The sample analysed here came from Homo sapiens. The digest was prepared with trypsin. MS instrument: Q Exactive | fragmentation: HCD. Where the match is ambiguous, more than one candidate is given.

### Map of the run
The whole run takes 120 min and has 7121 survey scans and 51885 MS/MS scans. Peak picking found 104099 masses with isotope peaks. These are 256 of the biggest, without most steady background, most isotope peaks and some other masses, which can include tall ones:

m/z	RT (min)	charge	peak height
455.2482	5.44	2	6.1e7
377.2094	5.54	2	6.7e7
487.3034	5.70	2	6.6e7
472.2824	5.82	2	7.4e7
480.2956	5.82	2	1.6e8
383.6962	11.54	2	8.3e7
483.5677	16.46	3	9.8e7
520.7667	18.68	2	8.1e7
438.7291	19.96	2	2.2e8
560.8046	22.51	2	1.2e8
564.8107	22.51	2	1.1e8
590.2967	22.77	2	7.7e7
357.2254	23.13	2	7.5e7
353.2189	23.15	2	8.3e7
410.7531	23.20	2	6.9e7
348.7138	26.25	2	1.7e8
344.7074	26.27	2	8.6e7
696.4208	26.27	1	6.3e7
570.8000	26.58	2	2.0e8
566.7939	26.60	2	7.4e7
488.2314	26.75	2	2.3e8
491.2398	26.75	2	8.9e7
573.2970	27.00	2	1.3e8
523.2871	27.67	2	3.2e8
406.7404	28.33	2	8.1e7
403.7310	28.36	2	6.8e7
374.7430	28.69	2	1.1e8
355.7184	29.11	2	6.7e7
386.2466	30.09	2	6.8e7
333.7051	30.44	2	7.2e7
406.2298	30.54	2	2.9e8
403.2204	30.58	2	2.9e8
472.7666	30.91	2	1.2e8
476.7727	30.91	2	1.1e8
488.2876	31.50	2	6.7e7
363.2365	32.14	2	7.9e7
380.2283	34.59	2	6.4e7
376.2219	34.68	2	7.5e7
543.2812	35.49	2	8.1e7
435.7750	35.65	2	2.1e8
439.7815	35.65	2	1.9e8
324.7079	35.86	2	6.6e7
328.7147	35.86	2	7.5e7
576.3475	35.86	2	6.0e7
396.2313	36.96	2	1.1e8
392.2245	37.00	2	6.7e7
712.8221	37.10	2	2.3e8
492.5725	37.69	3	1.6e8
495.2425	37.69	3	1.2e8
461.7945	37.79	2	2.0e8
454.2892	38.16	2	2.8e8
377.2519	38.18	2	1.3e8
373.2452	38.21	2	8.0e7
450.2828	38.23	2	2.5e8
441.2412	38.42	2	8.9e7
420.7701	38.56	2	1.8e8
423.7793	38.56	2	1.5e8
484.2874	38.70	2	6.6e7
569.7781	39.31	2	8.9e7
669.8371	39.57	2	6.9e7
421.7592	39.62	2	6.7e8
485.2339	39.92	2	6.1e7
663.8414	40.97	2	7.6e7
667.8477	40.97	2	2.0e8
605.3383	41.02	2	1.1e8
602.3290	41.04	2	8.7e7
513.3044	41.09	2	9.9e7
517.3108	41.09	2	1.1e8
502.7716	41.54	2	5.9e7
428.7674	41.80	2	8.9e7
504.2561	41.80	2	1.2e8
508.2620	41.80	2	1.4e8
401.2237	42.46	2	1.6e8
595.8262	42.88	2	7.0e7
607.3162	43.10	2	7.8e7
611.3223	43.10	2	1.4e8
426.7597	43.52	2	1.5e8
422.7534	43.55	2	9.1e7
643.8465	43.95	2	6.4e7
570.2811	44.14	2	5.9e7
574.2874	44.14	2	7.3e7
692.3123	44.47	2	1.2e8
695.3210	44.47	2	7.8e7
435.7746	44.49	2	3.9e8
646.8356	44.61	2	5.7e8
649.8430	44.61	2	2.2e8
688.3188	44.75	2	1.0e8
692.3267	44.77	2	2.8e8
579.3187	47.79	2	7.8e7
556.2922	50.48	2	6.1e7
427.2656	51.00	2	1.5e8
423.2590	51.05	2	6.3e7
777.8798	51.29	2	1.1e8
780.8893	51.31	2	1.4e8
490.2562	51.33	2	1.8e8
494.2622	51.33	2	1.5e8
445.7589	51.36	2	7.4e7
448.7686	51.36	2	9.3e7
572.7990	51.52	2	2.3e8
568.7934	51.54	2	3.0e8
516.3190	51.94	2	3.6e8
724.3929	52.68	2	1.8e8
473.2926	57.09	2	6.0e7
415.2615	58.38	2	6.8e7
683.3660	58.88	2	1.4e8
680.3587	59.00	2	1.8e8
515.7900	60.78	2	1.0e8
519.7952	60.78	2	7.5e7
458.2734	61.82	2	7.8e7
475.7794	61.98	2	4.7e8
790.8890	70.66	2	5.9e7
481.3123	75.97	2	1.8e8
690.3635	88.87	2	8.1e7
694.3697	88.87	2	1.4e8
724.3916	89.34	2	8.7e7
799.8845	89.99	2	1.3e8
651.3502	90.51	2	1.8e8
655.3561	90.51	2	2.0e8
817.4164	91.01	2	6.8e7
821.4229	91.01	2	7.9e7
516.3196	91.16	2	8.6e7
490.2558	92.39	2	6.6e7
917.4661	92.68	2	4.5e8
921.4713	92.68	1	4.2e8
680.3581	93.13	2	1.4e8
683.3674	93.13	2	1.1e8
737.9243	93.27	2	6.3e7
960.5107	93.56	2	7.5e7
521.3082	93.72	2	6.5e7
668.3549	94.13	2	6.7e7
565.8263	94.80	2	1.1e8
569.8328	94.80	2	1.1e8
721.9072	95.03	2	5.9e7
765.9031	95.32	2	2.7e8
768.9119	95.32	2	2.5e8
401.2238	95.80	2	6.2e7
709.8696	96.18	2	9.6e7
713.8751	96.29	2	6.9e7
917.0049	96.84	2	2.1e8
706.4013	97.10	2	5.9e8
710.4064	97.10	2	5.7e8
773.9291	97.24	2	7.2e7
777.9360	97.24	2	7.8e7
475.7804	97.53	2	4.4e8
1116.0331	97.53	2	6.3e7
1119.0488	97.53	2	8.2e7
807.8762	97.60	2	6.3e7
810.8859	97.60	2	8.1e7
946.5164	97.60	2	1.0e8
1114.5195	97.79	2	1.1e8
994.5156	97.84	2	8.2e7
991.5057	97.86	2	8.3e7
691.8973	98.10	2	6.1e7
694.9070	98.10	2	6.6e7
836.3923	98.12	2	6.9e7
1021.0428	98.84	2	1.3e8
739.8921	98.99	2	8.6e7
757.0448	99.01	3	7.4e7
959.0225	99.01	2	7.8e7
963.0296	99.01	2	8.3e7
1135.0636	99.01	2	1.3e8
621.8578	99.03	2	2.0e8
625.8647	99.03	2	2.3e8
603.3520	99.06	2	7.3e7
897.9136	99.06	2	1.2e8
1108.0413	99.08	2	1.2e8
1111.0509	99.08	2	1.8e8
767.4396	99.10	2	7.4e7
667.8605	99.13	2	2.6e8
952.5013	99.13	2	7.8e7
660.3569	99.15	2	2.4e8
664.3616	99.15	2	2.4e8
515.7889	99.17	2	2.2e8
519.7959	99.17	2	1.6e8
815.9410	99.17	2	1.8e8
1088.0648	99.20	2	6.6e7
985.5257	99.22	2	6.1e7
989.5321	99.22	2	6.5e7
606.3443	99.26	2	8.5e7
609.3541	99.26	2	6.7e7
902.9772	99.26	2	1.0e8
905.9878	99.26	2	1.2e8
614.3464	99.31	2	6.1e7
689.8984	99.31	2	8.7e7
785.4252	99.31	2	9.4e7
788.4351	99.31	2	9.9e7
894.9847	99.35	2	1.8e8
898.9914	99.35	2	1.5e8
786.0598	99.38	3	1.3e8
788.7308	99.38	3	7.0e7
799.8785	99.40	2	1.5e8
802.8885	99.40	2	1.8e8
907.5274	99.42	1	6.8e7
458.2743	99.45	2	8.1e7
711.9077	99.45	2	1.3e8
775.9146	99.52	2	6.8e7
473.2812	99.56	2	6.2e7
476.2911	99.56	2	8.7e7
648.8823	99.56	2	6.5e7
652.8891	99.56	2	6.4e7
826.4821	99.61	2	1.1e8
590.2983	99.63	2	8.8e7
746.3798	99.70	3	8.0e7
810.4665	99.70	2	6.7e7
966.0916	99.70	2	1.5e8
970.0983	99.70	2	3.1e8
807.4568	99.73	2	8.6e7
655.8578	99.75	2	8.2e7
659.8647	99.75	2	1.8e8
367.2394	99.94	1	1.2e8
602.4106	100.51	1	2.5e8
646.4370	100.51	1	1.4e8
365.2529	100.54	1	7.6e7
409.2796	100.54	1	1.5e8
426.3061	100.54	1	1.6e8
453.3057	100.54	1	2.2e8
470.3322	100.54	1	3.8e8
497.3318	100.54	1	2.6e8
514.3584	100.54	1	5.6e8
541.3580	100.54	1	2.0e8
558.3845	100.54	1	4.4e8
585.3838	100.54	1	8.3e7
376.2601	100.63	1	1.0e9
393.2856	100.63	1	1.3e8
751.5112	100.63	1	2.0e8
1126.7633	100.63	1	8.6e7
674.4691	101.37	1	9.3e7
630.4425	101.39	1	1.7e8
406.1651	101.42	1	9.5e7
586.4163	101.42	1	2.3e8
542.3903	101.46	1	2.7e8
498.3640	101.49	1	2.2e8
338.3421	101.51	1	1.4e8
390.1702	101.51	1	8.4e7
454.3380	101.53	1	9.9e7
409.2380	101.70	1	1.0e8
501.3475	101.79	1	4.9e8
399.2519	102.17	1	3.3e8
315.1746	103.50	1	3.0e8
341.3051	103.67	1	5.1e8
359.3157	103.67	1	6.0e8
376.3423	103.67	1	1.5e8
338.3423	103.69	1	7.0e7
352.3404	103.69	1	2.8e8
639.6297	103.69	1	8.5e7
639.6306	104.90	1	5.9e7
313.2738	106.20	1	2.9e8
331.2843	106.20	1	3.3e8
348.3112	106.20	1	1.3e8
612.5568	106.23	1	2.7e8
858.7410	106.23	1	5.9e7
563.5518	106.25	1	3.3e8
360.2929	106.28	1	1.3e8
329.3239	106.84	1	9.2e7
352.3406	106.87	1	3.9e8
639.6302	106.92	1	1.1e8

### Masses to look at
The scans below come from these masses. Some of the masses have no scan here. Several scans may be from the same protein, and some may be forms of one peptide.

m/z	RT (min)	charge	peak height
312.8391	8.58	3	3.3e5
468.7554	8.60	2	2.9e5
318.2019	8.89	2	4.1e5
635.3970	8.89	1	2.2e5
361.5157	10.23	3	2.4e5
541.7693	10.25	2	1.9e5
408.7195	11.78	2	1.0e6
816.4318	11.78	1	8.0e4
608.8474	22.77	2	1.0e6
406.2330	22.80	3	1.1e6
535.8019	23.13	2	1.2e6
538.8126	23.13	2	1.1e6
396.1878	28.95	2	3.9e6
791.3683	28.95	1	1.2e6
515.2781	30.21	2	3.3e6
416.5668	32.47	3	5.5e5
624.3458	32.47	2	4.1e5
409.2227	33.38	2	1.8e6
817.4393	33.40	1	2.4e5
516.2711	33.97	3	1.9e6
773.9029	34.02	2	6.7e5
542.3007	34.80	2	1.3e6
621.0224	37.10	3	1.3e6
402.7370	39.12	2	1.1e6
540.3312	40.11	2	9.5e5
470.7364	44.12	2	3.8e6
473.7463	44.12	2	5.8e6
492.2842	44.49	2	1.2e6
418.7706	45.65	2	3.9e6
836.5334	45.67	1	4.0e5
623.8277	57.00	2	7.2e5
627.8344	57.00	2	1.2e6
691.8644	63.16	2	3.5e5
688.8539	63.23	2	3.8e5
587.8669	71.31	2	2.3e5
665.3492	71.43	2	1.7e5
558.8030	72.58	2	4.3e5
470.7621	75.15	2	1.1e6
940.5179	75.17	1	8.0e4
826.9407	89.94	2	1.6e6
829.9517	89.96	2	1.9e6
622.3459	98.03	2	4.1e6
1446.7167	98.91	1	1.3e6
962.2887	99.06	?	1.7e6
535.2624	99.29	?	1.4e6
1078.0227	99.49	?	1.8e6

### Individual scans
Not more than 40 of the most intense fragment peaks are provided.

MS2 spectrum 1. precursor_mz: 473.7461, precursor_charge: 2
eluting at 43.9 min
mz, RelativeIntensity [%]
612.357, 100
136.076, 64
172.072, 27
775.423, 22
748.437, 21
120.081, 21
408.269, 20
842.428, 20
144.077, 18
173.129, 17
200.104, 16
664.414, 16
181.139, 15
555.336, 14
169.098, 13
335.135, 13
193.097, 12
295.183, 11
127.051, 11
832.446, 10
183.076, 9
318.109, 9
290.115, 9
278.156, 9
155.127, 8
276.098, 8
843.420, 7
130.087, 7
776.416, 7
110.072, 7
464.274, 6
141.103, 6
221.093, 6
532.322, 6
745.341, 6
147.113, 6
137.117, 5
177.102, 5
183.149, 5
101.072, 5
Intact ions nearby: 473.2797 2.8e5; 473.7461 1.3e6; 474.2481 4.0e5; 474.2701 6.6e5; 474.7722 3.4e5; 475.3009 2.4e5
Best hit: NGYGFINR[Label:13C(6)] 0.99
Source protein: Y-box-binding protein 1 (YBX1, P67809) (or a close relative)
Fragment ions: {"120.08": "immonium F", "136.08": "immonium Y", "144.08": "a2+", "172.07": "b2+", "181.14": "y1+", "193.10": "internal GY-CO", "221.09": "internal GY", "278.16": "y2-NH3+", "295.18": "y2+", "318.11": "b3-NH3+", "335.14": "b3+", "408.27": "y3+", "555.34": "y4+", "612.36": "y5+", "775.42": "y6+", "832.45": "y7+"}

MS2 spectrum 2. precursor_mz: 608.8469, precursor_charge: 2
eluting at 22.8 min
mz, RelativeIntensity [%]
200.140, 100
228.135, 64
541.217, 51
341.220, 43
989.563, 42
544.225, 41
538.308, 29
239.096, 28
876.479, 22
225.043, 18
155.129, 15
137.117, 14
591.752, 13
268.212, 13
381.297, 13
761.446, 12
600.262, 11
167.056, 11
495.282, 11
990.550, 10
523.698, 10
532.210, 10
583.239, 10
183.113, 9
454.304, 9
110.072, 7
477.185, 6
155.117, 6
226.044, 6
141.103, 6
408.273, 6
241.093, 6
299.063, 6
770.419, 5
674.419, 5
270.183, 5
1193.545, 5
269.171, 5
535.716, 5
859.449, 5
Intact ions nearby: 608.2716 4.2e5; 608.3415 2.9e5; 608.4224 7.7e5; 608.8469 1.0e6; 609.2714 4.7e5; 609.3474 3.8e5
Best hit: NILDSK[Label:13C(6)15N(2)]PTANK[Label:13C(6)15N(2)] 0.99
Source protein: Coronin-1C (CORO1C, Q9ULV4)
Fragment ions: {"137.12": "y1-H2O+", "155.13": "y1+", "200.14": "a2+", "228.14": "b2+", "269.17": "y2+", "341.22": "b3+", "495.28": "y9++", "538.31": "y5+", "674.42": "y6+", "761.45": "y7+", "859.45": "y8-NH3+", "876.48": "y8+", "989.56": "y9+"}

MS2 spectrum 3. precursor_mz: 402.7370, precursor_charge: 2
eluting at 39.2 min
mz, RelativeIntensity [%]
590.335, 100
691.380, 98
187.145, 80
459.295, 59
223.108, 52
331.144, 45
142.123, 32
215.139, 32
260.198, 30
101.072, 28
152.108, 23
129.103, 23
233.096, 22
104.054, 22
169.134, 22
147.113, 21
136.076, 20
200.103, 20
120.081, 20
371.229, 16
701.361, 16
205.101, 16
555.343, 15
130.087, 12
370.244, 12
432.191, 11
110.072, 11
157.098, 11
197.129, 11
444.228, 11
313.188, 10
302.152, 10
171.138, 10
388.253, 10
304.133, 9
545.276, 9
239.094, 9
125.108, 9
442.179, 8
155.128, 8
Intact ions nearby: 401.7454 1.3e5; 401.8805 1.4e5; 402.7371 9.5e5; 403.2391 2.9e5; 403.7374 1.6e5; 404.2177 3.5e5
Best hit: LTMAQLK 0.99
Source protein: Signal recognition particle subunit SRP72 (SRP72, O76094)
Fragment ions: {"101.07": "immonium Q", "104.05": "immonium M", "129.10": "y1-H2O+", "130.09": "y1-NH3+", "147.11": "y1+", "187.15": "a2+", "197.13": "b2-H2O+", "200.10": "internal AQ", "205.10": "internal TM-CO", "215.14": "b2+", "233.10": "internal TM", "260.20": "y2+", "304.13": "internal TMA", "313.19": "internal AQL", "331.14": "internal MAQ", "370.24": "y3-H2O+", "371.23": "y3-NH3+", "388.25": "y3+", "432.19": "internal TMAQ", "444.23": "internal MAQL", "459.30": "y4+", "545.28": "b5+", "590.34": "y5+", "691.38": "y6+"}

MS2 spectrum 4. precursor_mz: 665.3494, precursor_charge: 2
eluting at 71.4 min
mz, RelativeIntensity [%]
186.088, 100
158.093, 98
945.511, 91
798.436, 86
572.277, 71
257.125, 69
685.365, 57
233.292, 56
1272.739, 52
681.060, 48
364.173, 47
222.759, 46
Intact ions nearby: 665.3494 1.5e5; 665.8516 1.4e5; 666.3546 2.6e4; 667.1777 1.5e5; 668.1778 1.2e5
Best hit: NAAQFLLSTNDK[Label:13C(6)15N(2)] 0.99
Source protein: Serine/threonine-protein phosphatase 2A 55 kDa regulatory subunit B alpha isoform (PPP2R2A, P63151)
Fragment ions: {"158.09": "a2+", "186.09": "b2+", "257.13": "b3+", "572.28": "y5+", "685.37": "y6+", "798.44": "y7+", "945.51": "y8+"}

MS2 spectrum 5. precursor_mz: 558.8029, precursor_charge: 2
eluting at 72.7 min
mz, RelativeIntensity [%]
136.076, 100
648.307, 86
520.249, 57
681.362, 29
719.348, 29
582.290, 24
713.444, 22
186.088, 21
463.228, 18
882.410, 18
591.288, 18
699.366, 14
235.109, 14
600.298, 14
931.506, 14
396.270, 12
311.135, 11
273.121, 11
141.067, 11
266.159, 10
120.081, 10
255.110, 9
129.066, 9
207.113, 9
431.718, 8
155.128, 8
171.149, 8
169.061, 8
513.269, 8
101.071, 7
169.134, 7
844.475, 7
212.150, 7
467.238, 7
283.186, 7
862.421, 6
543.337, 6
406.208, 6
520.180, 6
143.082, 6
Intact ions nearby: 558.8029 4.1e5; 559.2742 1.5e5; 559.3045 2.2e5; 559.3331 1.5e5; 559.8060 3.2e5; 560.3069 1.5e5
Best hit: ANSMGLFLQK[Label:13C(6)15N(2)] 0.99
Source protein: Squalene synthase (FDFT1, P37268)
Fragment ions: {"101.07": "immonium Q", "120.08": "immonium F", "155.13": "y1+", "169.06": "b2-NH3+", "186.09": "b2+", "255.11": "b3-H2O+", "266.16": "y2-NH3+", "273.12": "b3+", "283.19": "y2+", "396.27": "y3+", "543.34": "y4+", "713.44": "y6+", "844.48": "y7+", "931.51": "y8+"}

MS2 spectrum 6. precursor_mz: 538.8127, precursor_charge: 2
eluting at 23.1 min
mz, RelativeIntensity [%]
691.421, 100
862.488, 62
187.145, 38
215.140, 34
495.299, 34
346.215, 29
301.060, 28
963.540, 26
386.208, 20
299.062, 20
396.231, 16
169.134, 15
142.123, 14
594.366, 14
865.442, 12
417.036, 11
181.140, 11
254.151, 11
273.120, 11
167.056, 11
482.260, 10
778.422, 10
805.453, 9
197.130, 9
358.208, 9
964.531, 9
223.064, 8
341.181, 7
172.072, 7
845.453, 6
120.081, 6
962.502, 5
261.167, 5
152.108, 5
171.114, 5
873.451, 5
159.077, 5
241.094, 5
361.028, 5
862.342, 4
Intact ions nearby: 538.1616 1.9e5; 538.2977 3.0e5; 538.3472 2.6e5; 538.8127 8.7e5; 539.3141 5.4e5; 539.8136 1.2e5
Best hit: ITGNPVVTNR[Label:13C(6)] 0.99
Source protein: Helicase MOV-10 (MOV10, Q9HCE1)
Fragment ions: {"159.08": "internal TG", "172.07": "internal GN", "181.14": "y1+", "187.15": "a2+", "197.13": "b2-H2O+", "215.14": "b2+", "254.15": "b3-H2O+", "273.12": "internal TGN", "346.22": "y6++", "358.21": "a4+", "386.21": "b4+", "396.23": "y3+", "495.30": "y4+", "594.37": "y5+", "691.42": "y6+", "845.45": "y8-NH3+", "862.49": "y8+", "963.54": "y9+"}

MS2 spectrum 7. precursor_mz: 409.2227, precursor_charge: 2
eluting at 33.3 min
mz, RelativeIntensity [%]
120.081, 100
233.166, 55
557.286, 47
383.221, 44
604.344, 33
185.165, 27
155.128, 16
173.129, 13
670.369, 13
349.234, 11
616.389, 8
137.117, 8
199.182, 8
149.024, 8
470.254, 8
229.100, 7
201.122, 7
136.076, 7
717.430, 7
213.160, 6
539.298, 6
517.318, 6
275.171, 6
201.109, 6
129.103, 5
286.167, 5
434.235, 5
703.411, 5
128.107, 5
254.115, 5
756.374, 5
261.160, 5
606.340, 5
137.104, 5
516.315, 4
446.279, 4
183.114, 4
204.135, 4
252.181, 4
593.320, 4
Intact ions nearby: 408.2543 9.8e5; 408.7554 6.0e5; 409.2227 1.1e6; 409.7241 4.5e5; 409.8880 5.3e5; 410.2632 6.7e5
Best hit: FISSPMK[Label:13C(6)15N(2)] 0.99
Source protein: Cation-independent mannose-6-phosphate receptor (IGF2R, P11717)
Fragment ions: {"120.08": "immonium F", "137.12": "y1-H2O+", "155.13": "y1+", "173.13": "internal IS-CO", "183.11": "internal IS-H2O", "201.12": "internal IS", "229.10": "internal PM", "233.17": "a2+", "261.16": "b2+", "286.17": "y2+", "383.22": "y3+", "470.25": "y4+", "557.29": "y5+", "670.37": "y6+"}

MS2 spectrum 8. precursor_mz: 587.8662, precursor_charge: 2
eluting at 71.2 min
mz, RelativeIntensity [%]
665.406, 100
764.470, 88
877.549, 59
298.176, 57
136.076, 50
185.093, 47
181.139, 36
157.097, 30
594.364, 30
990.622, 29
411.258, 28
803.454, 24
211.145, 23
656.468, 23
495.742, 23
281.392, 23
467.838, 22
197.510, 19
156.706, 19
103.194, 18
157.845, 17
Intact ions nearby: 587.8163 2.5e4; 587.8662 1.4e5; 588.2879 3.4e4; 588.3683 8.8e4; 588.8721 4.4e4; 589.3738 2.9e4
Best hit: SPILVATAVAAR[Label:13C(6)] 0.99
Source protein: ATP-dependent RNA helicase DDX3X (DDX3X, O00571) (or a close relative)
Fragment ions: {"157.10": "a2+", "181.14": "y1+", "185.09": "b2+", "211.15": "internal PI", "298.18": "b3+", "411.26": "b4+", "594.36": "y6+", "665.41": "y7+", "764.47": "y8+", "877.55": "y9+", "990.62": "y10+"}

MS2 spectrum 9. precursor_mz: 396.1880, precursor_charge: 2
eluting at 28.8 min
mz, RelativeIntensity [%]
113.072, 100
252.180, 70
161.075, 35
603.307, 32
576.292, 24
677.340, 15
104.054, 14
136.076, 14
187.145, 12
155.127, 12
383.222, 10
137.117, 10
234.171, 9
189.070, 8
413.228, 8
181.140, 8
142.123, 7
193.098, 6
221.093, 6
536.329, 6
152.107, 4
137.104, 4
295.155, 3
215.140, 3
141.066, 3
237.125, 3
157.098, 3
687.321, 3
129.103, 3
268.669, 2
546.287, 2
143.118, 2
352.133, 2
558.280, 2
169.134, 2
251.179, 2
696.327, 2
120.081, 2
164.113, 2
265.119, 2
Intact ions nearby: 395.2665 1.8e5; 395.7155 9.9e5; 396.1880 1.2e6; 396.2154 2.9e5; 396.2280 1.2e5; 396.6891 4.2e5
Best hit: GMGYMPK[Label:13C(6)15N(2)] 0.99
Source protein: Coronin-1C (CORO1C, Q9ULV4) (or a close relative)
Fragment ions: {"104.05": "immonium M", "136.08": "immonium Y", "137.12": "y1-H2O+", "155.13": "y1+", "161.08": "a2+", "189.07": "b2+", "193.10": "internal GY-CO", "221.09": "internal GY", "234.17": "y2-H2O+", "252.18": "y2+", "352.13": "internal MGY", "383.22": "y3+", "546.29": "y4+", "603.31": "y5+"}

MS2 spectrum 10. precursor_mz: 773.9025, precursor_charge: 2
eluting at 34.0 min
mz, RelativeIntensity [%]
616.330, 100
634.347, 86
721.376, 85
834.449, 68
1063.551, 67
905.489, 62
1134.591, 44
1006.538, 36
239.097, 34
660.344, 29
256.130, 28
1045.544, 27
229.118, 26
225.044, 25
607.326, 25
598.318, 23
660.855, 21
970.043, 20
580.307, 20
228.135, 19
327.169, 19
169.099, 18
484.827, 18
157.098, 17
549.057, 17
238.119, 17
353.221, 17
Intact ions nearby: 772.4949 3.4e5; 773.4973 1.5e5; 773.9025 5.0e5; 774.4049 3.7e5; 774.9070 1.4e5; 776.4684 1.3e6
Best hit: LDSPAGTALSPSGHTK[Label:13C(6)15N(2)] 0.99
Source protein: Pyrroline-5-carboxylate reductase 1, mitochondrial (PYCR1, P32322)
Fragment ions: {"169.10": "internal PA", "229.12": "b2+", "238.12": "internal SPA-H2O", "256.13": "internal SPA", "607.33": "y13-H2O++", "616.33": "y13++", "634.35": "y6+", "721.38": "y7+", "834.45": "y8+", "905.49": "y9+", "1006.54": "y10+", "1045.54": "y11-H2O+", "1063.55": "y11+", "1134.59": "y12+"}

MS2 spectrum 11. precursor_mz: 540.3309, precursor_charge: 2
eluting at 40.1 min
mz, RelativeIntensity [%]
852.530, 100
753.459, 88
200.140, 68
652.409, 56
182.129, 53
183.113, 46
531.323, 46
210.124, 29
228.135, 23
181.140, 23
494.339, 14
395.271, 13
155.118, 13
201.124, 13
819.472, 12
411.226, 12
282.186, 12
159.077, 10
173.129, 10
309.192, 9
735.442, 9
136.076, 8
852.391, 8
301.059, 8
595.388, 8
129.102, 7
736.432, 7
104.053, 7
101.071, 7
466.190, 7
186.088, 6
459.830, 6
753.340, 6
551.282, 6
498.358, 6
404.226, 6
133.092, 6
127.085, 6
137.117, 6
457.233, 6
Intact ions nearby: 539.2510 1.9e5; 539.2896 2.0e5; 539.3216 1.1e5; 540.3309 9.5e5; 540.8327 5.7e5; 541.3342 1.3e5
Best hit: QVVTGTVLTR[Label:13C(6)] 0.99
Source protein: Protein ELYS (AHCTF1, Q8WYP5)
Fragment ions: {"101.07": "a1+", "159.08": "internal TG", "173.13": "internal VT-CO", "181.14": "y1+", "183.11": "internal VT-H2O", "200.14": "a2+", "201.12": "internal VT", "210.12": "b2-H2O+", "228.14": "b2+", "282.19": "y2+", "309.19": "b3-H2O+", "395.27": "y3+", "411.23": "b4-NH3+", "494.34": "y4+", "531.32": "precursor-H2O++", "595.39": "y5+", "652.41": "y6+", "735.44": "y7-H2O+", "736.43": "y7-NH3+", "753.46": "y7+", "852.53": "y8+"}

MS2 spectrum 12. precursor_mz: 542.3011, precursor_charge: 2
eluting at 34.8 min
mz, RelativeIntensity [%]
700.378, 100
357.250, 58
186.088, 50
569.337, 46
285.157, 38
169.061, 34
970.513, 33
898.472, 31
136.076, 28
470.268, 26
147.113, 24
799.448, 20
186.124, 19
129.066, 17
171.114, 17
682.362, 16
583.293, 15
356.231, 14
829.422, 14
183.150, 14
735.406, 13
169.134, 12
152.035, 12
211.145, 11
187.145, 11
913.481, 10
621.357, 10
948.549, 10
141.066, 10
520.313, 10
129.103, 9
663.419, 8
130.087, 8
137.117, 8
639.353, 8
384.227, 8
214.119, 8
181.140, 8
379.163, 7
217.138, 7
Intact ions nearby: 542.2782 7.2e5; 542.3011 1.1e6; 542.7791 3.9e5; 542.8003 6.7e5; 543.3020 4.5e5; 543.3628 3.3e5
Best hit: IGNVMVTTSR[Label:13C(6)] 0.99
Source protein: Late secretory pathway protein AVL9 homolog (AVL9, Q8NBF6)
Fragment ions: {"171.11": "b2+", "181.14": "y1+", "186.12": "internal NV-CO", "214.12": "internal NV", "285.16": "b3+", "356.23": "a4+", "384.23": "b4+", "470.27": "y4+", "569.34": "y5+", "682.36": "y6-H2O+", "700.38": "y6+", "799.45": "y7+", "913.48": "y8+", "970.51": "y9+"}

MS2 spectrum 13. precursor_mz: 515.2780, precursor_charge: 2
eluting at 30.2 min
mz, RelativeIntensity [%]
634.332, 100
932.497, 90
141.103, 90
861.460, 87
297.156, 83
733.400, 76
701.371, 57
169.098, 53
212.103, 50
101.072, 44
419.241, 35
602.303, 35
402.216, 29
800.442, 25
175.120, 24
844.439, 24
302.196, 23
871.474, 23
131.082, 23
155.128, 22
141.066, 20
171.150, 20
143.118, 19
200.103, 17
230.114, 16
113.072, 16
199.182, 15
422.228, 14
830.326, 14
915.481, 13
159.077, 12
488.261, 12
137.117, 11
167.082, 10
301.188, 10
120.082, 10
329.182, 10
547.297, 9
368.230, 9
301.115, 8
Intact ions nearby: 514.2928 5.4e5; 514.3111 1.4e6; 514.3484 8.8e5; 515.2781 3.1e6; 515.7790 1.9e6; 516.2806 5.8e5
Best hit: GTAVVNGEFK[Label:13C(6)15N(2)] 0.99
Source protein: Thioredoxin-dependent peroxide reductase, mitochondrial (PRDX3, P30048)
Fragment ions: {"120.08": "immonium F", "131.08": "a2+", "137.12": "y1-H2O+", "141.07": "b2-H2O+", "155.13": "y1+", "159.08": "b2+", "212.10": "b3-H2O+", "230.11": "b3+", "301.12": "internal NGE", "301.19": "a4+", "302.20": "y2+", "329.18": "b4+", "488.26": "y4+", "602.30": "y5+", "701.37": "y6+", "800.44": "y7+", "871.47": "y8+"}

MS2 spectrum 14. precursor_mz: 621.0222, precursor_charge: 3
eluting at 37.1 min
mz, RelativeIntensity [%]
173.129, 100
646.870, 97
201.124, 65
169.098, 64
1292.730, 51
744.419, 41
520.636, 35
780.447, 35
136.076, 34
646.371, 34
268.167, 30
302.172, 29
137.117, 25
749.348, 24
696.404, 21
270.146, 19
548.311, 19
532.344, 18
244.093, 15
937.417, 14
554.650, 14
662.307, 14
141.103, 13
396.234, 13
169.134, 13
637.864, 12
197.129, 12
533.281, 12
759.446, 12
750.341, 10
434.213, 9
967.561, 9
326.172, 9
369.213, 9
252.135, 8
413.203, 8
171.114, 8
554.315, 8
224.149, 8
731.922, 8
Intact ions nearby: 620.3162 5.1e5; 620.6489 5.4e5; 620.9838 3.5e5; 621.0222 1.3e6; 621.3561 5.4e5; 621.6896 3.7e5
Best hit: SLTPAVPVESK[Label:13C(6)15N(2)]PDK[Label:13C(6)15N(2)]PSGK[Label:13C(6)15N(2)] 0.99
Source protein: Isoform 5 of Calpastatin (CAST, P20810-5) (or a close relative)
Fragment ions: {"137.12": "y1-H2O+", "141.10": "internal PA-CO", "169.10": "internal PA", "169.13": "internal VP-CO", "171.11": "internal AV", "173.13": "a2+", "197.13": "internal VP", "201.12": "b2+", "224.15": "internal SK[Label:13C(6)15N(2)]", "252.14": "internal TPA-H2O", "268.17": "internal PAV", "270.15": "internal TPA", "302.17": "b3+", "326.17": "internal PVE", "369.21": "internal TPAV", "396.23": "y4+", "413.20": "internal PVES", "520.64": "y15+++", "532.34": "y5+", "533.28": "internal PDK[Label:13C(6)15N(2)]PS", "554.32": "y16+++", "554.65": "y16+++ M+1", "637.86": "y12-H2O++", "646.37": "internal PVESK[Label:13C(6)15N(2)]P", "646.87": "y12++", "696.40": "y13++", "731.92": "y14++", "744.42": "y7+", "780.45": "y15++", "967.56": "y9+", "1292.73": "y12+"}

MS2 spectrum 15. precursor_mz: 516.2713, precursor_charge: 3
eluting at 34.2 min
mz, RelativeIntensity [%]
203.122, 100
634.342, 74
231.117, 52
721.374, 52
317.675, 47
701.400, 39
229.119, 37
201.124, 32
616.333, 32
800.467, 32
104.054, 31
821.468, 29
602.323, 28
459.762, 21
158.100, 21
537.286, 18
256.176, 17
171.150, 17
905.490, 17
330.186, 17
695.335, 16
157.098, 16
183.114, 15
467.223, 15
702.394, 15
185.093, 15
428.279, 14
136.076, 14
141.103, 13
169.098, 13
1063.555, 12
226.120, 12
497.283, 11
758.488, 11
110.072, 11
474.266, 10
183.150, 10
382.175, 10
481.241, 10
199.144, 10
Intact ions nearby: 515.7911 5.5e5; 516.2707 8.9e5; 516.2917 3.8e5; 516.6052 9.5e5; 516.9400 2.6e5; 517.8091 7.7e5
The same neutral mass as scan 10, at another charge and at about the same time. Shared peaks include scan 10's b2+, y6+, y7+, y9+ and y13++.
Best hit: LDSPAGTALSPSGHTK[Label:13C(6)15N(2)] 0.99
Source protein: Pyrroline-5-carboxylate reductase 1, mitochondrial (PYCR1, P32322)
Fragment ions: {"110.07": "immonium H", "201.12": "a2+", "226.12": "internal PAG", "229.12": "b2+", "256.18": "y2+", "317.68": "y6++", "537.29": "y5+", "616.33": "y13++", "634.34": "y6+", "695.34": "b8-H2O+", "721.37": "y7+", "905.49": "y9+"}

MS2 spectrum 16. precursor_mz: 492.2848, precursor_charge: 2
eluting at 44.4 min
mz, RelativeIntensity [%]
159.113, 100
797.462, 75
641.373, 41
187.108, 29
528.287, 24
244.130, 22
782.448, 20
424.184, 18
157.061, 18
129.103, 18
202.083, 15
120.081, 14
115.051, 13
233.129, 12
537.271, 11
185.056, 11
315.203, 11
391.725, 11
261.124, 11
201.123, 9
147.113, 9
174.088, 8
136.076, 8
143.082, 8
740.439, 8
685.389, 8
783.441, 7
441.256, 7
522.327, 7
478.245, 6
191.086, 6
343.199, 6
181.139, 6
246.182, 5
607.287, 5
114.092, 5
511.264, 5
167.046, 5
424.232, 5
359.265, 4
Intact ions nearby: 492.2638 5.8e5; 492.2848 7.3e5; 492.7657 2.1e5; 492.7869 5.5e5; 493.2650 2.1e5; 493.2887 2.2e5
Best hit: SVGVISPYR[Label:13C(6)] 0.99
Source protein: Helicase MOV-10 (MOV10, Q9HCE1)
Fragment ions: {"136.08": "immonium Y", "159.11": "a2+", "181.14": "y1+", "187.11": "b2+", "201.12": "internal IS", "233.13": "internal PY-CO", "244.13": "b3+", "261.12": "internal PY", "315.20": "a4+", "343.20": "b4+", "424.23": "y3-NH3+", "441.26": "y3+", "511.26": "y4-NH3+", "528.29": "y4+", "641.37": "y5+", "740.44": "y6+", "797.46": "y7+"}

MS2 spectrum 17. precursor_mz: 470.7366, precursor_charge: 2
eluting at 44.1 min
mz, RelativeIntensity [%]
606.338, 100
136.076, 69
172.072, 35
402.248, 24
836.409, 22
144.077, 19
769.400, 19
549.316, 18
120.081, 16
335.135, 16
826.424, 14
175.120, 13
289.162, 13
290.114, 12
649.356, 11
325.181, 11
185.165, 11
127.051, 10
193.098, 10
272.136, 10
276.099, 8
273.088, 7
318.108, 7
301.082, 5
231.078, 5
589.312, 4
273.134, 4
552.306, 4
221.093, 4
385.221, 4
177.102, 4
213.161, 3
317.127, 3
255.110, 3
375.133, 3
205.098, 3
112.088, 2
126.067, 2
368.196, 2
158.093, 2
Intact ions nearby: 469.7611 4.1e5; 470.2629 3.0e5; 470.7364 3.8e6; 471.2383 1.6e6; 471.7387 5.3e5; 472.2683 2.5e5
Relative to scan 1, this peptide measures about 6.02 Da lighter. Shared peaks include scan 1's b2+ and b3+. Shifted by that mass: scan 1's y1+ to 175.12, y2+ to 289.16, y3+ to 402.25, y4+ to 549.32, y5+ to 606.34.
Best hit: NGYGFINR 0.99
Source protein: Y-box-binding protein 1 (YBX1, P67809) (or a close relative)
Fragment ions: {"112.09": "immonium R-NH3", "120.08": "immonium F", "136.08": "immonium Y", "144.08": "a2+", "158.09": "y1-NH3+", "172.07": "b2+", "175.12": "y1+", "177.10": "internal GF-CO", "193.10": "internal GY-CO", "205.10": "internal GF", "221.09": "internal GY", "272.14": "y2-NH3+", "289.16": "y2+", "317.13": "b3-H2O+", "318.11": "b3-NH3+", "335.14": "b3+", "375.13": "b4-NH3+", "385.22": "y3-NH3+", "402.25": "y3+", "549.32": "y4+", "589.31": "y5-NH3+", "606.34": "y5+", "769.40": "y6+", "826.42": "y7+"}

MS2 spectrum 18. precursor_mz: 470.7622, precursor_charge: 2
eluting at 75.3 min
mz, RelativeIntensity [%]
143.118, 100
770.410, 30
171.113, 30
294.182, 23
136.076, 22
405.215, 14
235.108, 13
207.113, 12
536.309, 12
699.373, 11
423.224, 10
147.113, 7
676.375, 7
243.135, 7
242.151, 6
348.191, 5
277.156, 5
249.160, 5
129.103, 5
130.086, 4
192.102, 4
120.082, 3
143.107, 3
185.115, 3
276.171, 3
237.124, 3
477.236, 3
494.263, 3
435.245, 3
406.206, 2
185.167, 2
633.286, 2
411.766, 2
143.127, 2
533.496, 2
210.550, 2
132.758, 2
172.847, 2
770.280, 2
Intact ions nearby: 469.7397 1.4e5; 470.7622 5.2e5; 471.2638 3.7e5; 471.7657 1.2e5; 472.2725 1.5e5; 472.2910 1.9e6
Best hit: GIAYIEFK 0.99
Source protein: Nucleolin (NCL, P19338)
Fragment ions: {"120.08": "immonium F", "129.10": "y1-H2O+", "130.09": "y1-NH3+", "136.08": "immonium Y", "143.12": "a2+", "147.11": "y1+", "171.11": "b2+", "207.11": "internal AY-CO", "235.11": "internal AY", "242.15": "b3+", "243.14": "internal IE", "276.17": "y2-H2O+", "277.16": "y2-NH3+", "294.18": "y2+", "348.19": "internal IAY", "405.22": "b4+", "423.22": "y3+", "477.24": "internal AYIE", "536.31": "y4+", "699.37": "y5+", "770.41": "y6+"}

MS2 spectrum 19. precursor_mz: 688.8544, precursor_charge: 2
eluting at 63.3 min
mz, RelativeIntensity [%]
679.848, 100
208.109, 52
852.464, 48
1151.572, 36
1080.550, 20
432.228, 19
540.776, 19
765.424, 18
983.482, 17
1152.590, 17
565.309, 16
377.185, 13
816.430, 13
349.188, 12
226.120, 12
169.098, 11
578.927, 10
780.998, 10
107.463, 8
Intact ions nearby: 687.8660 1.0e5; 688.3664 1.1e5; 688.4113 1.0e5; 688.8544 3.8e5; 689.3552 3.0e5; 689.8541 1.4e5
Best hit: QPAPMSTVLYNR 0.99
Source protein: NudC domain-containing protein 1 (NUDCD1, Q96RS6)
Fragment ions: {"169.10": "internal PA", "208.11": "b2-H2O+", "226.12": "b2+", "377.19": "b4-NH3+", "540.78": "y9++", "565.31": "y4+", "679.85": "precursor-H2O++", "765.42": "y6+", "852.46": "y7+", "983.48": "y8+", "1080.55": "y9+", "1151.57": "y10+"}

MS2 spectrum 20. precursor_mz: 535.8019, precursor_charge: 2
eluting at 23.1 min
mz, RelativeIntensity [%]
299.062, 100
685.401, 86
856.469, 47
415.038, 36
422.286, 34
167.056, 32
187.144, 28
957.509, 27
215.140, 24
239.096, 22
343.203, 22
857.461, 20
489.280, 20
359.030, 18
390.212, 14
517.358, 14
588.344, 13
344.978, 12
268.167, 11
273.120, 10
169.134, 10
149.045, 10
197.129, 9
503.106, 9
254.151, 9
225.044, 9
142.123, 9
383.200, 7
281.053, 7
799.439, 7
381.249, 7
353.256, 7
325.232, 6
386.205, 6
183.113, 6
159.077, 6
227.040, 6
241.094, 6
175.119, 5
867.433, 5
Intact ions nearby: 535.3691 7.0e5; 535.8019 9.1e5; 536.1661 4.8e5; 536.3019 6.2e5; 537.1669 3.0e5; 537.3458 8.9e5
Compared with scan 6, this peptide measures about 6.02 Da lighter. The peaks in common include that scan's b2+ and b4+. Shifted by that mass: scan 6's y1+ to 175.12, y3+ to 390.21, y4+ to 489.28, y5+ to 588.34, y6+ to 685.40.
Best hit: ITGNPVVTNR 0.99
Source protein: Helicase MOV-10 (MOV10, Q9HCE1)
Fragment ions: {"159.08": "internal TG", "175.12": "y1+", "187.14": "a2+", "197.13": "b2-H2O+", "215.14": "b2+", "254.15": "b3-H2O+", "273.12": "internal TGN", "343.20": "y6++", "386.21": "b4+", "390.21": "y3+", "489.28": "y4+", "588.34": "y5+", "685.40": "y6+", "799.44": "y7+", "856.47": "y8+", "957.51": "y9+"}

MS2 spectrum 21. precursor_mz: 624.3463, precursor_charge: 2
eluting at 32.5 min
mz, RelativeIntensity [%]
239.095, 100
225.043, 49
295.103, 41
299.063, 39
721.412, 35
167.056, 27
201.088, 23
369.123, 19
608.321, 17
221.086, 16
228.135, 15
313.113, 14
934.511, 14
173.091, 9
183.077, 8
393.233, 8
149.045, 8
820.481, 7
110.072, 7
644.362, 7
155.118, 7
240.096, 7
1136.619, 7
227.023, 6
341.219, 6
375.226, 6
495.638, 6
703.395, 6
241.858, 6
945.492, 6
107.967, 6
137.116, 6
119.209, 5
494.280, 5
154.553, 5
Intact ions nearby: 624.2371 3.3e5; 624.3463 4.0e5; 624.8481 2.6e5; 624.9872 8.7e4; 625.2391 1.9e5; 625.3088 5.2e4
Best hit: EALNVINTHTK[Label:13C(6)15N(2)] 0.99
Source protein: Signal recognition particle subunit SRP72 (SRP72, O76094)
Fragment ions: {"110.07": "immonium H", "137.12": "y1-H2O+", "173.09": "a2+", "183.08": "b2-H2O+", "201.09": "b2+", "375.23": "y3-H2O+", "393.23": "y3+", "494.28": "y4+", "608.32": "y5+", "703.40": "y6-H2O+", "721.41": "y6+", "820.48": "y7+", "934.51": "y8+"}

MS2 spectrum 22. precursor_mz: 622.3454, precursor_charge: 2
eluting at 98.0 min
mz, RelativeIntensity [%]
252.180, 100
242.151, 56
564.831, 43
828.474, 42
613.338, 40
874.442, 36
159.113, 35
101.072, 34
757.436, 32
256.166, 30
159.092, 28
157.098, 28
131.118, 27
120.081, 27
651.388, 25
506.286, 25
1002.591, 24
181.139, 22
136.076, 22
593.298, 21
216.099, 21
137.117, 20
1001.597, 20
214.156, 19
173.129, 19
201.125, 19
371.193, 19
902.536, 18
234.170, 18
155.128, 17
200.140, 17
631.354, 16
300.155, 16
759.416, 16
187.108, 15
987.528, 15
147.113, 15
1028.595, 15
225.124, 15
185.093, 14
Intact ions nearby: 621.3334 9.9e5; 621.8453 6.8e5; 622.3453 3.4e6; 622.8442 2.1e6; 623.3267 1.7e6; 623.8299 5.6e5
Best hit: QSSLASASFLPK[Label:13C(6)15N(2)] 0.65; alternatively AALLDQALSNAR picked at isotope +1 0.10
Source protein: WD repeat domain phosphoinositide-interacting protein 3 (WDR45B, Q5MNZ6), if the peptide is right
Fragment ions for the leading candidate: {"101.07": "a1+", "120.08": "immonium F", "137.12": "y1-H2O+", "155.13": "y1+", "216.10": "b2+", "234.17": "y2-H2O+", "252.18": "y2+", "506.29": "y10-NH3++", "613.34": "precursor-H2O++", "757.44": "y7+", "828.47": "y8+", "1028.60": "y10+"}

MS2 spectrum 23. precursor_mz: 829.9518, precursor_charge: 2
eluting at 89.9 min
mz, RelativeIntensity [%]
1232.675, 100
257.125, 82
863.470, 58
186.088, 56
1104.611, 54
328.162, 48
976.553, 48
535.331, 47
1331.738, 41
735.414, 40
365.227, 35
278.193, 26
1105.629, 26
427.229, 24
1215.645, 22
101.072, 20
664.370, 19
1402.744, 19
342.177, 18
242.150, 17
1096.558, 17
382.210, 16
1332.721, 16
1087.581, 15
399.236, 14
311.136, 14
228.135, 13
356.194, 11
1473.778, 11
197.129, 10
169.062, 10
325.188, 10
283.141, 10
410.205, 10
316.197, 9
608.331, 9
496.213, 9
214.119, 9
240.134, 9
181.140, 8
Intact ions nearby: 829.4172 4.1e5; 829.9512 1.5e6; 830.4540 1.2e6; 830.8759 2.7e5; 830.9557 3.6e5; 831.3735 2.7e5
Best hit: GQAAVQQLQAEGLSPR[Label:13C(6)] 0.99
Source protein: Carbonyl reductase [NADPH] 1 (CBR1, P16152) (or a close relative)
Fragment ions: {"101.07": "immonium Q", "169.06": "b2-NH3+", "181.14": "y1+", "186.09": "b2+", "228.14": "internal VQ", "242.15": "internal QL", "257.13": "b3+", "278.19": "y2+", "311.14": "b4-NH3+", "328.16": "b4+", "356.19": "internal VQQ", "365.23": "y3+", "399.24": "a5+", "410.21": "b5-NH3+", "427.23": "b5+", "535.33": "y5+", "608.33": "y11-NH3++", "664.37": "y6+", "735.41": "y7+", "863.47": "y8+", "976.55": "y9+", "1087.58": "y10-NH3+", "1104.61": "y10+", "1215.65": "y11-NH3+", "1232.68": "y11+", "1331.74": "y12+"}

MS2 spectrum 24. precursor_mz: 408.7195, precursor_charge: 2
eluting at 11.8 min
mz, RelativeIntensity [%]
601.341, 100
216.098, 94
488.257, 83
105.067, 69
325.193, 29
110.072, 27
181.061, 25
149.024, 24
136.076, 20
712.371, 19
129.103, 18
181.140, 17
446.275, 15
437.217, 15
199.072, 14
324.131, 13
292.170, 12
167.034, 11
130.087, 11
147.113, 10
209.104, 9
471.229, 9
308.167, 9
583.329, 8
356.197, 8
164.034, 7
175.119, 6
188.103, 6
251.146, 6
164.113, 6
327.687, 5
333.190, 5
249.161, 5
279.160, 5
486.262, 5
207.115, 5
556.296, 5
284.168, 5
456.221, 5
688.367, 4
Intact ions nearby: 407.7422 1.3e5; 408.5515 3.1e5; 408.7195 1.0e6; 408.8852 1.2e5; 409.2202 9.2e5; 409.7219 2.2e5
Best hit: SQIYGSR[Label:13C(6)] 0.99
Source protein: X-ray repair cross-complementing protein 6 (XRCC6, P12956)
Fragment ions: {"136.08": "immonium Y", "164.11": "y1-NH3+", "181.14": "y1+", "188.10": "a2+", "199.07": "b2-NH3+", "216.10": "b2+", "251.15": "y2-NH3+", "292.17": "y5-H2O++", "308.17": "y3-NH3+", "325.19": "y3+", "356.20": "y6-H2O++", "471.23": "y4-NH3+", "488.26": "y4+", "583.33": "y5-H2O+", "601.34": "y5+", "712.37": "y6-NH3+"}

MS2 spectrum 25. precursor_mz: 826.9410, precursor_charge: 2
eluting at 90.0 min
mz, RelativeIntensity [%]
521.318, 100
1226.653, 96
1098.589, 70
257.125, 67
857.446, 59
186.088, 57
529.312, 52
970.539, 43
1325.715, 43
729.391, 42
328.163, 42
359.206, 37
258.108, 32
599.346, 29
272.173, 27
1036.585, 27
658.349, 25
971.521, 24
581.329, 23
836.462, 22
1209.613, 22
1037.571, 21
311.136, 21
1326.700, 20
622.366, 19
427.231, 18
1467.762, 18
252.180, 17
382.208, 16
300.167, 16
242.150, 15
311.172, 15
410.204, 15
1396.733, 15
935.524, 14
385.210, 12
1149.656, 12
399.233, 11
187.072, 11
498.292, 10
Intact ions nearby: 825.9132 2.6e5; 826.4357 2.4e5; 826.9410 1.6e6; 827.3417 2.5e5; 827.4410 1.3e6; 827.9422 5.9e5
Against scan 23, the neutral mass is about 6.02 Da lighter. The peaks in common include scan 23's b2+, b3+, b4+ and b5+. Moved by the same mass: that scan's y2+ to 272.17, y3+ to 359.21, y5+ to 529.31, y6+ to 658.35, y7+ to 729.39.
Best hit: GQAAVQQLQAEGLSPR 0.99
Source protein: Carbonyl reductase [NADPH] 1 (CBR1, P16152) (or a close relative)
Fragment ions: {"186.09": "b2+", "187.07": "internal EG", "242.15": "internal QL", "257.13": "b3+", "258.11": "internal AEG", "272.17": "y2+", "300.17": "a4+", "311.14": "b4-NH3+", "328.16": "b4+", "359.21": "y3+", "399.23": "a5+", "410.20": "b5-NH3+", "427.23": "b5+", "529.31": "y5+", "658.35": "y6+", "729.39": "y7+", "857.45": "y8+", "970.54": "y9+", "1098.59": "y10+", "1209.61": "y11-NH3+", "1226.65": "y11+", "1325.72": "y12+", "1396.73": "y13+"}

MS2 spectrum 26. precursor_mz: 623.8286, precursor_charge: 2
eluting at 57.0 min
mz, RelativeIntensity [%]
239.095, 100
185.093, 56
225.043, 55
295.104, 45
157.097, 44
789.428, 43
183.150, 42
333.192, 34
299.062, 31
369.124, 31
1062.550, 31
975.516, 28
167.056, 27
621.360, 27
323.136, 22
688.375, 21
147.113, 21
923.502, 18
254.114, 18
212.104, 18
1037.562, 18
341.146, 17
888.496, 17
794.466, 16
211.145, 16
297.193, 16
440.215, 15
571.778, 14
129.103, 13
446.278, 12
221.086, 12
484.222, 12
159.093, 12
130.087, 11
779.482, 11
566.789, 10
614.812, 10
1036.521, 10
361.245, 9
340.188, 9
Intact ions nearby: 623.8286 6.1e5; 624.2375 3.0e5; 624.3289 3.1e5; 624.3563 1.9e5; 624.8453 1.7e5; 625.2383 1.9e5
Best hit: SPSSVTGNALWK 0.99
Source protein: Telomeric repeat-binding factor 2-interacting protein 1 (TERF2IP, Q9NYB0)
Fragment ions: {"129.10": "y1-H2O+", "130.09": "y1-NH3+", "147.11": "y1+", "157.10": "a2+", "159.09": "immonium W", "185.09": "b2+", "254.11": "b3-H2O+", "333.19": "y2+", "341.15": "b4-H2O+", "440.22": "b5-H2O+", "446.28": "y3+", "614.81": "precursor-H2O++", "688.38": "y6+", "789.43": "y7+", "888.50": "y8+", "975.52": "y9+", "1062.55": "y10+"}

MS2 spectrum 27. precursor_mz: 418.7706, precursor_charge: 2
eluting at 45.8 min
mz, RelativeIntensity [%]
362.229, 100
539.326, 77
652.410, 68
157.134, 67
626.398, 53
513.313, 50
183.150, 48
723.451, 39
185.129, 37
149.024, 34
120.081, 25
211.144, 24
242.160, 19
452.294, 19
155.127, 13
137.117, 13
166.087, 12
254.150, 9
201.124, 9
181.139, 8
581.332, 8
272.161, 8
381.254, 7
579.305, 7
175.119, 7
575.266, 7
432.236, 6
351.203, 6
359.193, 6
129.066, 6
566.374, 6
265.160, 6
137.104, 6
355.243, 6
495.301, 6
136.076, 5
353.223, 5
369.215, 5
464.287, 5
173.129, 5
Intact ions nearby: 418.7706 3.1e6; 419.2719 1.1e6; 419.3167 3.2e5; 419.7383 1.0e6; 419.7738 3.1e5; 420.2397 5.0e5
Best hit: LPLGTLSK[Label:13C(6)15N(2)] 0.99
Source protein: mRNA cap guanine-N(7) methyltransferase (RNMT, O43148)
Fragment ions: {"137.12": "y1-H2O+", "155.13": "y1+", "173.13": "internal LS-CO", "183.15": "a2+", "201.12": "internal LS", "211.14": "b2+", "242.16": "y2+", "254.15": "internal LGT-H2O", "272.16": "internal LGT", "353.22": "y7-H2O++", "355.24": "y3+", "359.19": "internal GTLS", "362.23": "y7++", "369.22": "internal PLGT", "381.25": "b4+", "464.29": "b5-H2O+", "495.30": "y5-H2O+", "513.31": "y5+", "626.40": "y6+", "723.45": "y7+"}

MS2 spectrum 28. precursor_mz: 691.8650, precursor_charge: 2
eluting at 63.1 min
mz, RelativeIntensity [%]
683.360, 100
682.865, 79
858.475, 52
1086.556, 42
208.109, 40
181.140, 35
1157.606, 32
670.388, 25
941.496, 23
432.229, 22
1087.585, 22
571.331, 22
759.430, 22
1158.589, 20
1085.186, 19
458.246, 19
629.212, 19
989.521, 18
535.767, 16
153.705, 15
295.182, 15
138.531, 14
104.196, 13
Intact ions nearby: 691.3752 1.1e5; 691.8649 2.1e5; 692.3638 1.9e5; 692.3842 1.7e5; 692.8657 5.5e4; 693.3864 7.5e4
Against scan 19, the neutral mass is about 6.02 Da heavier. Moved by the same mass: scan 19's y4+ to 571.33, y7+ to 858.48, y8+ to 989.52, y9+ to 1086.56, y10+ to 1157.61.
Best hit: QPAPMSTVLYNR[Label:13C(6)] 0.99
Source protein: NudC domain-containing protein 1 (NUDCD1, Q96RS6)
Fragment ions: {"181.14": "y1+", "208.11": "b2-H2O+", "295.18": "y2+", "458.25": "y3+", "571.33": "y4+", "670.39": "y5+", "682.87": "precursor-H2O++", "683.36": "precursor-NH3++", "858.48": "y7+", "989.52": "y8+", "1086.56": "y9+", "1157.61": "y10+"}

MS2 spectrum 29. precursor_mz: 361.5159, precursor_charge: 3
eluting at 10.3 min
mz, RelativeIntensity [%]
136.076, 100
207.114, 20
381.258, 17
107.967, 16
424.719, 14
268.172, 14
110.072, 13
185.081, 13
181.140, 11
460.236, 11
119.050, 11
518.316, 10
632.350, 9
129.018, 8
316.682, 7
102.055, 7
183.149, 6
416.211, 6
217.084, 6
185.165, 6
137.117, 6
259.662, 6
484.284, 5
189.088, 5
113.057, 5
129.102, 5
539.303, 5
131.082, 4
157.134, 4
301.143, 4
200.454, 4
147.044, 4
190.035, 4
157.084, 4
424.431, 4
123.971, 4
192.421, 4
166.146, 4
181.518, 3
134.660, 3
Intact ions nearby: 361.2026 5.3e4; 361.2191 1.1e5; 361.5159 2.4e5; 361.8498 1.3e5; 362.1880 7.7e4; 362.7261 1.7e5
Best hit: YASENHLSR[Label:13C(6)] 0.99
Source protein: Transmembrane 4 L6 family member 1 (TM4SF1, P30408)
Fragment ions: {"102.06": "immonium E", "110.07": "immonium H", "136.08": "immonium Y", "181.14": "y1+", "189.09": "internal SE-CO", "207.11": "a2+", "217.08": "internal SE", "259.66": "y4++", "268.17": "y2+", "316.68": "y5++", "381.26": "y3+", "416.21": "y7-NH3++", "424.72": "y7++", "460.24": "y8++", "518.32": "y4+", "632.35": "y5+"}

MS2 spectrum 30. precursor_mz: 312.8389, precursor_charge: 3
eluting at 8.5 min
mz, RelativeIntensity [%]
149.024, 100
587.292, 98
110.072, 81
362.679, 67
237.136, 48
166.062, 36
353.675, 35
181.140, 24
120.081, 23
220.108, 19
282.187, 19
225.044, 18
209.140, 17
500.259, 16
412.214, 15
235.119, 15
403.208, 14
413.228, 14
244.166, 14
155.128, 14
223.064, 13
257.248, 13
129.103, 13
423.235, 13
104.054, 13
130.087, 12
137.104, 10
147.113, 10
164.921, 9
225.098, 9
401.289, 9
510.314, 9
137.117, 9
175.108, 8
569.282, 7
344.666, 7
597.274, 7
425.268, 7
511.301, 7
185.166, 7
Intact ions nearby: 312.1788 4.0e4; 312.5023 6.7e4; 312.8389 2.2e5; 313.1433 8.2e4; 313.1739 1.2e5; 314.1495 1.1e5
Best hit: IVHSSMTR[Label:13C(6)] 0.99
Source protein: Serine/threonine-protein phosphatase PGAM5, mitochondrial (PGAM5, Q96HS1)
Fragment ions: {"104.05": "immonium M", "110.07": "immonium H", "181.14": "y1+", "185.17": "a2+", "209.14": "internal VH-CO", "225.10": "internal HS", "237.14": "internal VH", "282.19": "y2+", "353.68": "y6-H2O++", "362.68": "y6++", "403.21": "y7-H2O++", "412.21": "y7++", "413.23": "y3+", "500.26": "y4+", "569.28": "y5-H2O+", "587.29": "y5+"}

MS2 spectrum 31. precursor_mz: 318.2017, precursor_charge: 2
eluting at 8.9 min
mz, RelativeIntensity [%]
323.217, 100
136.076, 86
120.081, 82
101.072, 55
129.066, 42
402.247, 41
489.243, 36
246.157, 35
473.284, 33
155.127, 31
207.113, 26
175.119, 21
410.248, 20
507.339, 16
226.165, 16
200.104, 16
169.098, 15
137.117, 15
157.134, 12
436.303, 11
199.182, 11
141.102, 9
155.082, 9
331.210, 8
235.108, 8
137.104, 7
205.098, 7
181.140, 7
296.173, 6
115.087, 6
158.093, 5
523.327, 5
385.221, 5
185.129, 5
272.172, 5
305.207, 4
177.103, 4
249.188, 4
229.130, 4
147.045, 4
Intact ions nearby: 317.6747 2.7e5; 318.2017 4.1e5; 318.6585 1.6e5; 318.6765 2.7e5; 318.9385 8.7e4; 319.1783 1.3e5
Best hit: GAAIPAK[Label:13C(6)15N(2)] 0.99
Source protein: Nucleolin (NCL, P19338)
Fragment ions: {"101.07": "a2+", "129.07": "b2+", "137.12": "y1-H2O+", "155.13": "y1+", "200.10": "b3+", "226.17": "y2+", "305.21": "y3-H2O+", "323.22": "y3+", "436.30": "y4+", "507.34": "y5+"}

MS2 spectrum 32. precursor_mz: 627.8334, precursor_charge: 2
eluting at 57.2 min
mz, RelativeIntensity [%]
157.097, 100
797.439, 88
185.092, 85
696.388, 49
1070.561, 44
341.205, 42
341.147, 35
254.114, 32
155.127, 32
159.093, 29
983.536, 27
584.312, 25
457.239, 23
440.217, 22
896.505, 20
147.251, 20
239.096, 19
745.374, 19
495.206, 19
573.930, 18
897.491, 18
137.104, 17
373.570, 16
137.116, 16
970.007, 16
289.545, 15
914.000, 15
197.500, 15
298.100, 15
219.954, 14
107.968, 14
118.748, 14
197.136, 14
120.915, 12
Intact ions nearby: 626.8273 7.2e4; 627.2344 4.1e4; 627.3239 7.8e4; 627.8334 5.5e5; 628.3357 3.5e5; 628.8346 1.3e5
Relative to scan 26, this peptide measures about 8.01 Da heavier. Shared peaks include that scan's b2+. Shifted by that mass: that scan's y1+ to 155.13, y2+ to 341.21, y6+ to 696.39, y7+ to 797.44, y8+ to 896.51.
Best hit: SPSSVTGNALWK[Label:13C(6)15N(2)] 0.99
Source protein: Telomeric repeat-binding factor 2-interacting protein 1 (TERF2IP, Q9NYB0)
Fragment ions: {"137.12": "y1-H2O+", "155.13": "y1+", "157.10": "a2+", "159.09": "immonium W", "185.09": "b2+", "254.11": "b3-H2O+", "341.15": "b4-H2O+", "341.21": "y2+", "440.22": "b5-H2O+", "584.31": "y11++", "696.39": "y6+", "797.44": "y7+", "896.51": "y8+", "983.54": "y9+", "1070.56": "y10+"}

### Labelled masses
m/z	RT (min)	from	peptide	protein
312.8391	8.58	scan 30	IVHSSMTR[Label:13C(6)]	PGAM5
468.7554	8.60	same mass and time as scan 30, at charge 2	IVHSSMTR[Label:13C(6)]	PGAM5
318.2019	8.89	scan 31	GAAIPAK[Label:13C(6)15N(2)]	NCL
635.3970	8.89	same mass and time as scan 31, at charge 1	GAAIPAK[Label:13C(6)15N(2)]	NCL
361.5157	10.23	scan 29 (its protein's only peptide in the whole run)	YASENHLSR[Label:13C(6)]	TM4SF1 (rests on one peptide)
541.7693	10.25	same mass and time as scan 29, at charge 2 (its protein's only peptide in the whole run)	YASENHLSR[Label:13C(6)]	TM4SF1 (rests on one peptide)
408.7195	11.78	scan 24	SQIYGSR[Label:13C(6)]	XRCC6
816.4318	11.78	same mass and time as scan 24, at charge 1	SQIYGSR[Label:13C(6)]	XRCC6
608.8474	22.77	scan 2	NILDSK[Label:13C(6)15N(2)]PTANK[Label:13C(6)15N(2)]	CORO1C
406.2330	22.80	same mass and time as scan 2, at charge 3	NILDSK[Label:13C(6)15N(2)]PTANK[Label:13C(6)15N(2)]	CORO1C
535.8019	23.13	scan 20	ITGNPVVTNR	MOV10
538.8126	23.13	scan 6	ITGNPVVTNR[Label:13C(6)]	MOV10
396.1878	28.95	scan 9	GMGYMPK[Label:13C(6)15N(2)]	CORO1C (or a close relative)
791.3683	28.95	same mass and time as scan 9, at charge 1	GMGYMPK[Label:13C(6)15N(2)]	CORO1C (or a close relative)
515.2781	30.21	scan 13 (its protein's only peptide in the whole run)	GTAVVNGEFK[Label:13C(6)15N(2)]	PRDX3 (rests on one peptide)
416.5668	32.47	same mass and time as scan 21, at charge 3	EALNVINTHTK[Label:13C(6)15N(2)]	SRP72
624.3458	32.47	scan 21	EALNVINTHTK[Label:13C(6)15N(2)]	SRP72
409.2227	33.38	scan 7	FISSPMK[Label:13C(6)15N(2)]	IGF2R
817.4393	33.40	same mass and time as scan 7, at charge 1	FISSPMK[Label:13C(6)15N(2)]	IGF2R
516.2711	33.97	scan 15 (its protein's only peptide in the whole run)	LDSPAGTALSPSGHTK[Label:13C(6)15N(2)]	PYCR1 (rests on one peptide)
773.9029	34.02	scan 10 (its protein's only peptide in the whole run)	LDSPAGTALSPSGHTK[Label:13C(6)15N(2)]	PYCR1 (rests on one peptide)
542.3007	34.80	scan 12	IGNVMVTTSR[Label:13C(6)]	AVL9
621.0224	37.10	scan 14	SLTPAVPVESK[Label:13C(6)15N(2)]PDK[Label:13C(6)15N(2)]PSGK[Label:13C(6)15N(2)]	CAST (or a close relative)
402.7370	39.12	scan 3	LTMAQLK	SRP72
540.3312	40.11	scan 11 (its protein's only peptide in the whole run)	QVVTGTVLTR[Label:13C(6)]	AHCTF1 (rests on one peptide)
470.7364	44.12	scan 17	NGYGFINR	YBX1 (or a close relative)
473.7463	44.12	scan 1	NGYGFINR[Label:13C(6)]	YBX1 (or a close relative)
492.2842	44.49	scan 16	SVGVISPYR[Label:13C(6)]	MOV10
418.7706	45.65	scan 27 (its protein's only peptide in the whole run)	LPLGTLSK[Label:13C(6)15N(2)]	RNMT (rests on one peptide)
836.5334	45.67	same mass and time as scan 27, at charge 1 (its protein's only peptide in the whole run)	LPLGTLSK[Label:13C(6)15N(2)]	RNMT (rests on one peptide)
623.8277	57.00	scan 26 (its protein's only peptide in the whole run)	SPSSVTGNALWK	TERF2IP (rests on one peptide)
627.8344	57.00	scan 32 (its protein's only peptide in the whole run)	SPSSVTGNALWK[Label:13C(6)15N(2)]	TERF2IP (rests on one peptide)
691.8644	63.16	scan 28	QPAPMSTVLYNR[Label:13C(6)]	NUDCD1
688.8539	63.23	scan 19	QPAPMSTVLYNR	NUDCD1
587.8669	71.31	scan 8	SPILVATAVAAR[Label:13C(6)]	DDX3X (or a close relative)
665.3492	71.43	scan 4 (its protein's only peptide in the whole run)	NAAQFLLSTNDK[Label:13C(6)15N(2)]	PPP2R2A (rests on one peptide)
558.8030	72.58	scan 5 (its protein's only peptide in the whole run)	ANSMGLFLQK[Label:13C(6)15N(2)]	FDFT1 (rests on one peptide)
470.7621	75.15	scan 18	GIAYIEFK	NCL
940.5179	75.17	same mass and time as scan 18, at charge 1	GIAYIEFK	NCL
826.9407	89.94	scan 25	GQAAVQQLQAEGLSPR	CBR1 (or a close relative)
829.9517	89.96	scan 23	GQAAVQQLQAEGLSPR[Label:13C(6)]	CBR1 (or a close relative)
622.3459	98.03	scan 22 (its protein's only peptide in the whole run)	QSSLASASFLPK[Label:13C(6)15N(2)] (uncertain)	WDR45B, if the peptide is right (rests on one peptide)
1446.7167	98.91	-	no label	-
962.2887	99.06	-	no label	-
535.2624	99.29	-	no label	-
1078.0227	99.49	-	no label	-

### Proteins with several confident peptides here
- Scans 2 and 9: 2 peptides of Coronin-1C (CORO1C, Q9ULV4). These scans cover residues 316-322 and 408-418 of its 474 residues. 1 of the peptides could also come from a close relative.
- Scans 3 and 21: 2 peptides of Signal recognition particle subunit SRP72 (SRP72, O76094). These scans cover residues 63-73 and 377-383 of its 671 residues.
- Scans 6, 16 and 20: 2 peptides of Helicase MOV-10 (MOV10, Q9HCE1). These scans cover residues 261-270 and 826-834 of its 1003 residues.
- Scans 18 and 31: 2 peptides of Nucleolin (NCL, P19338). These scans cover residues 126-132 and 430-437 of its 710 residues.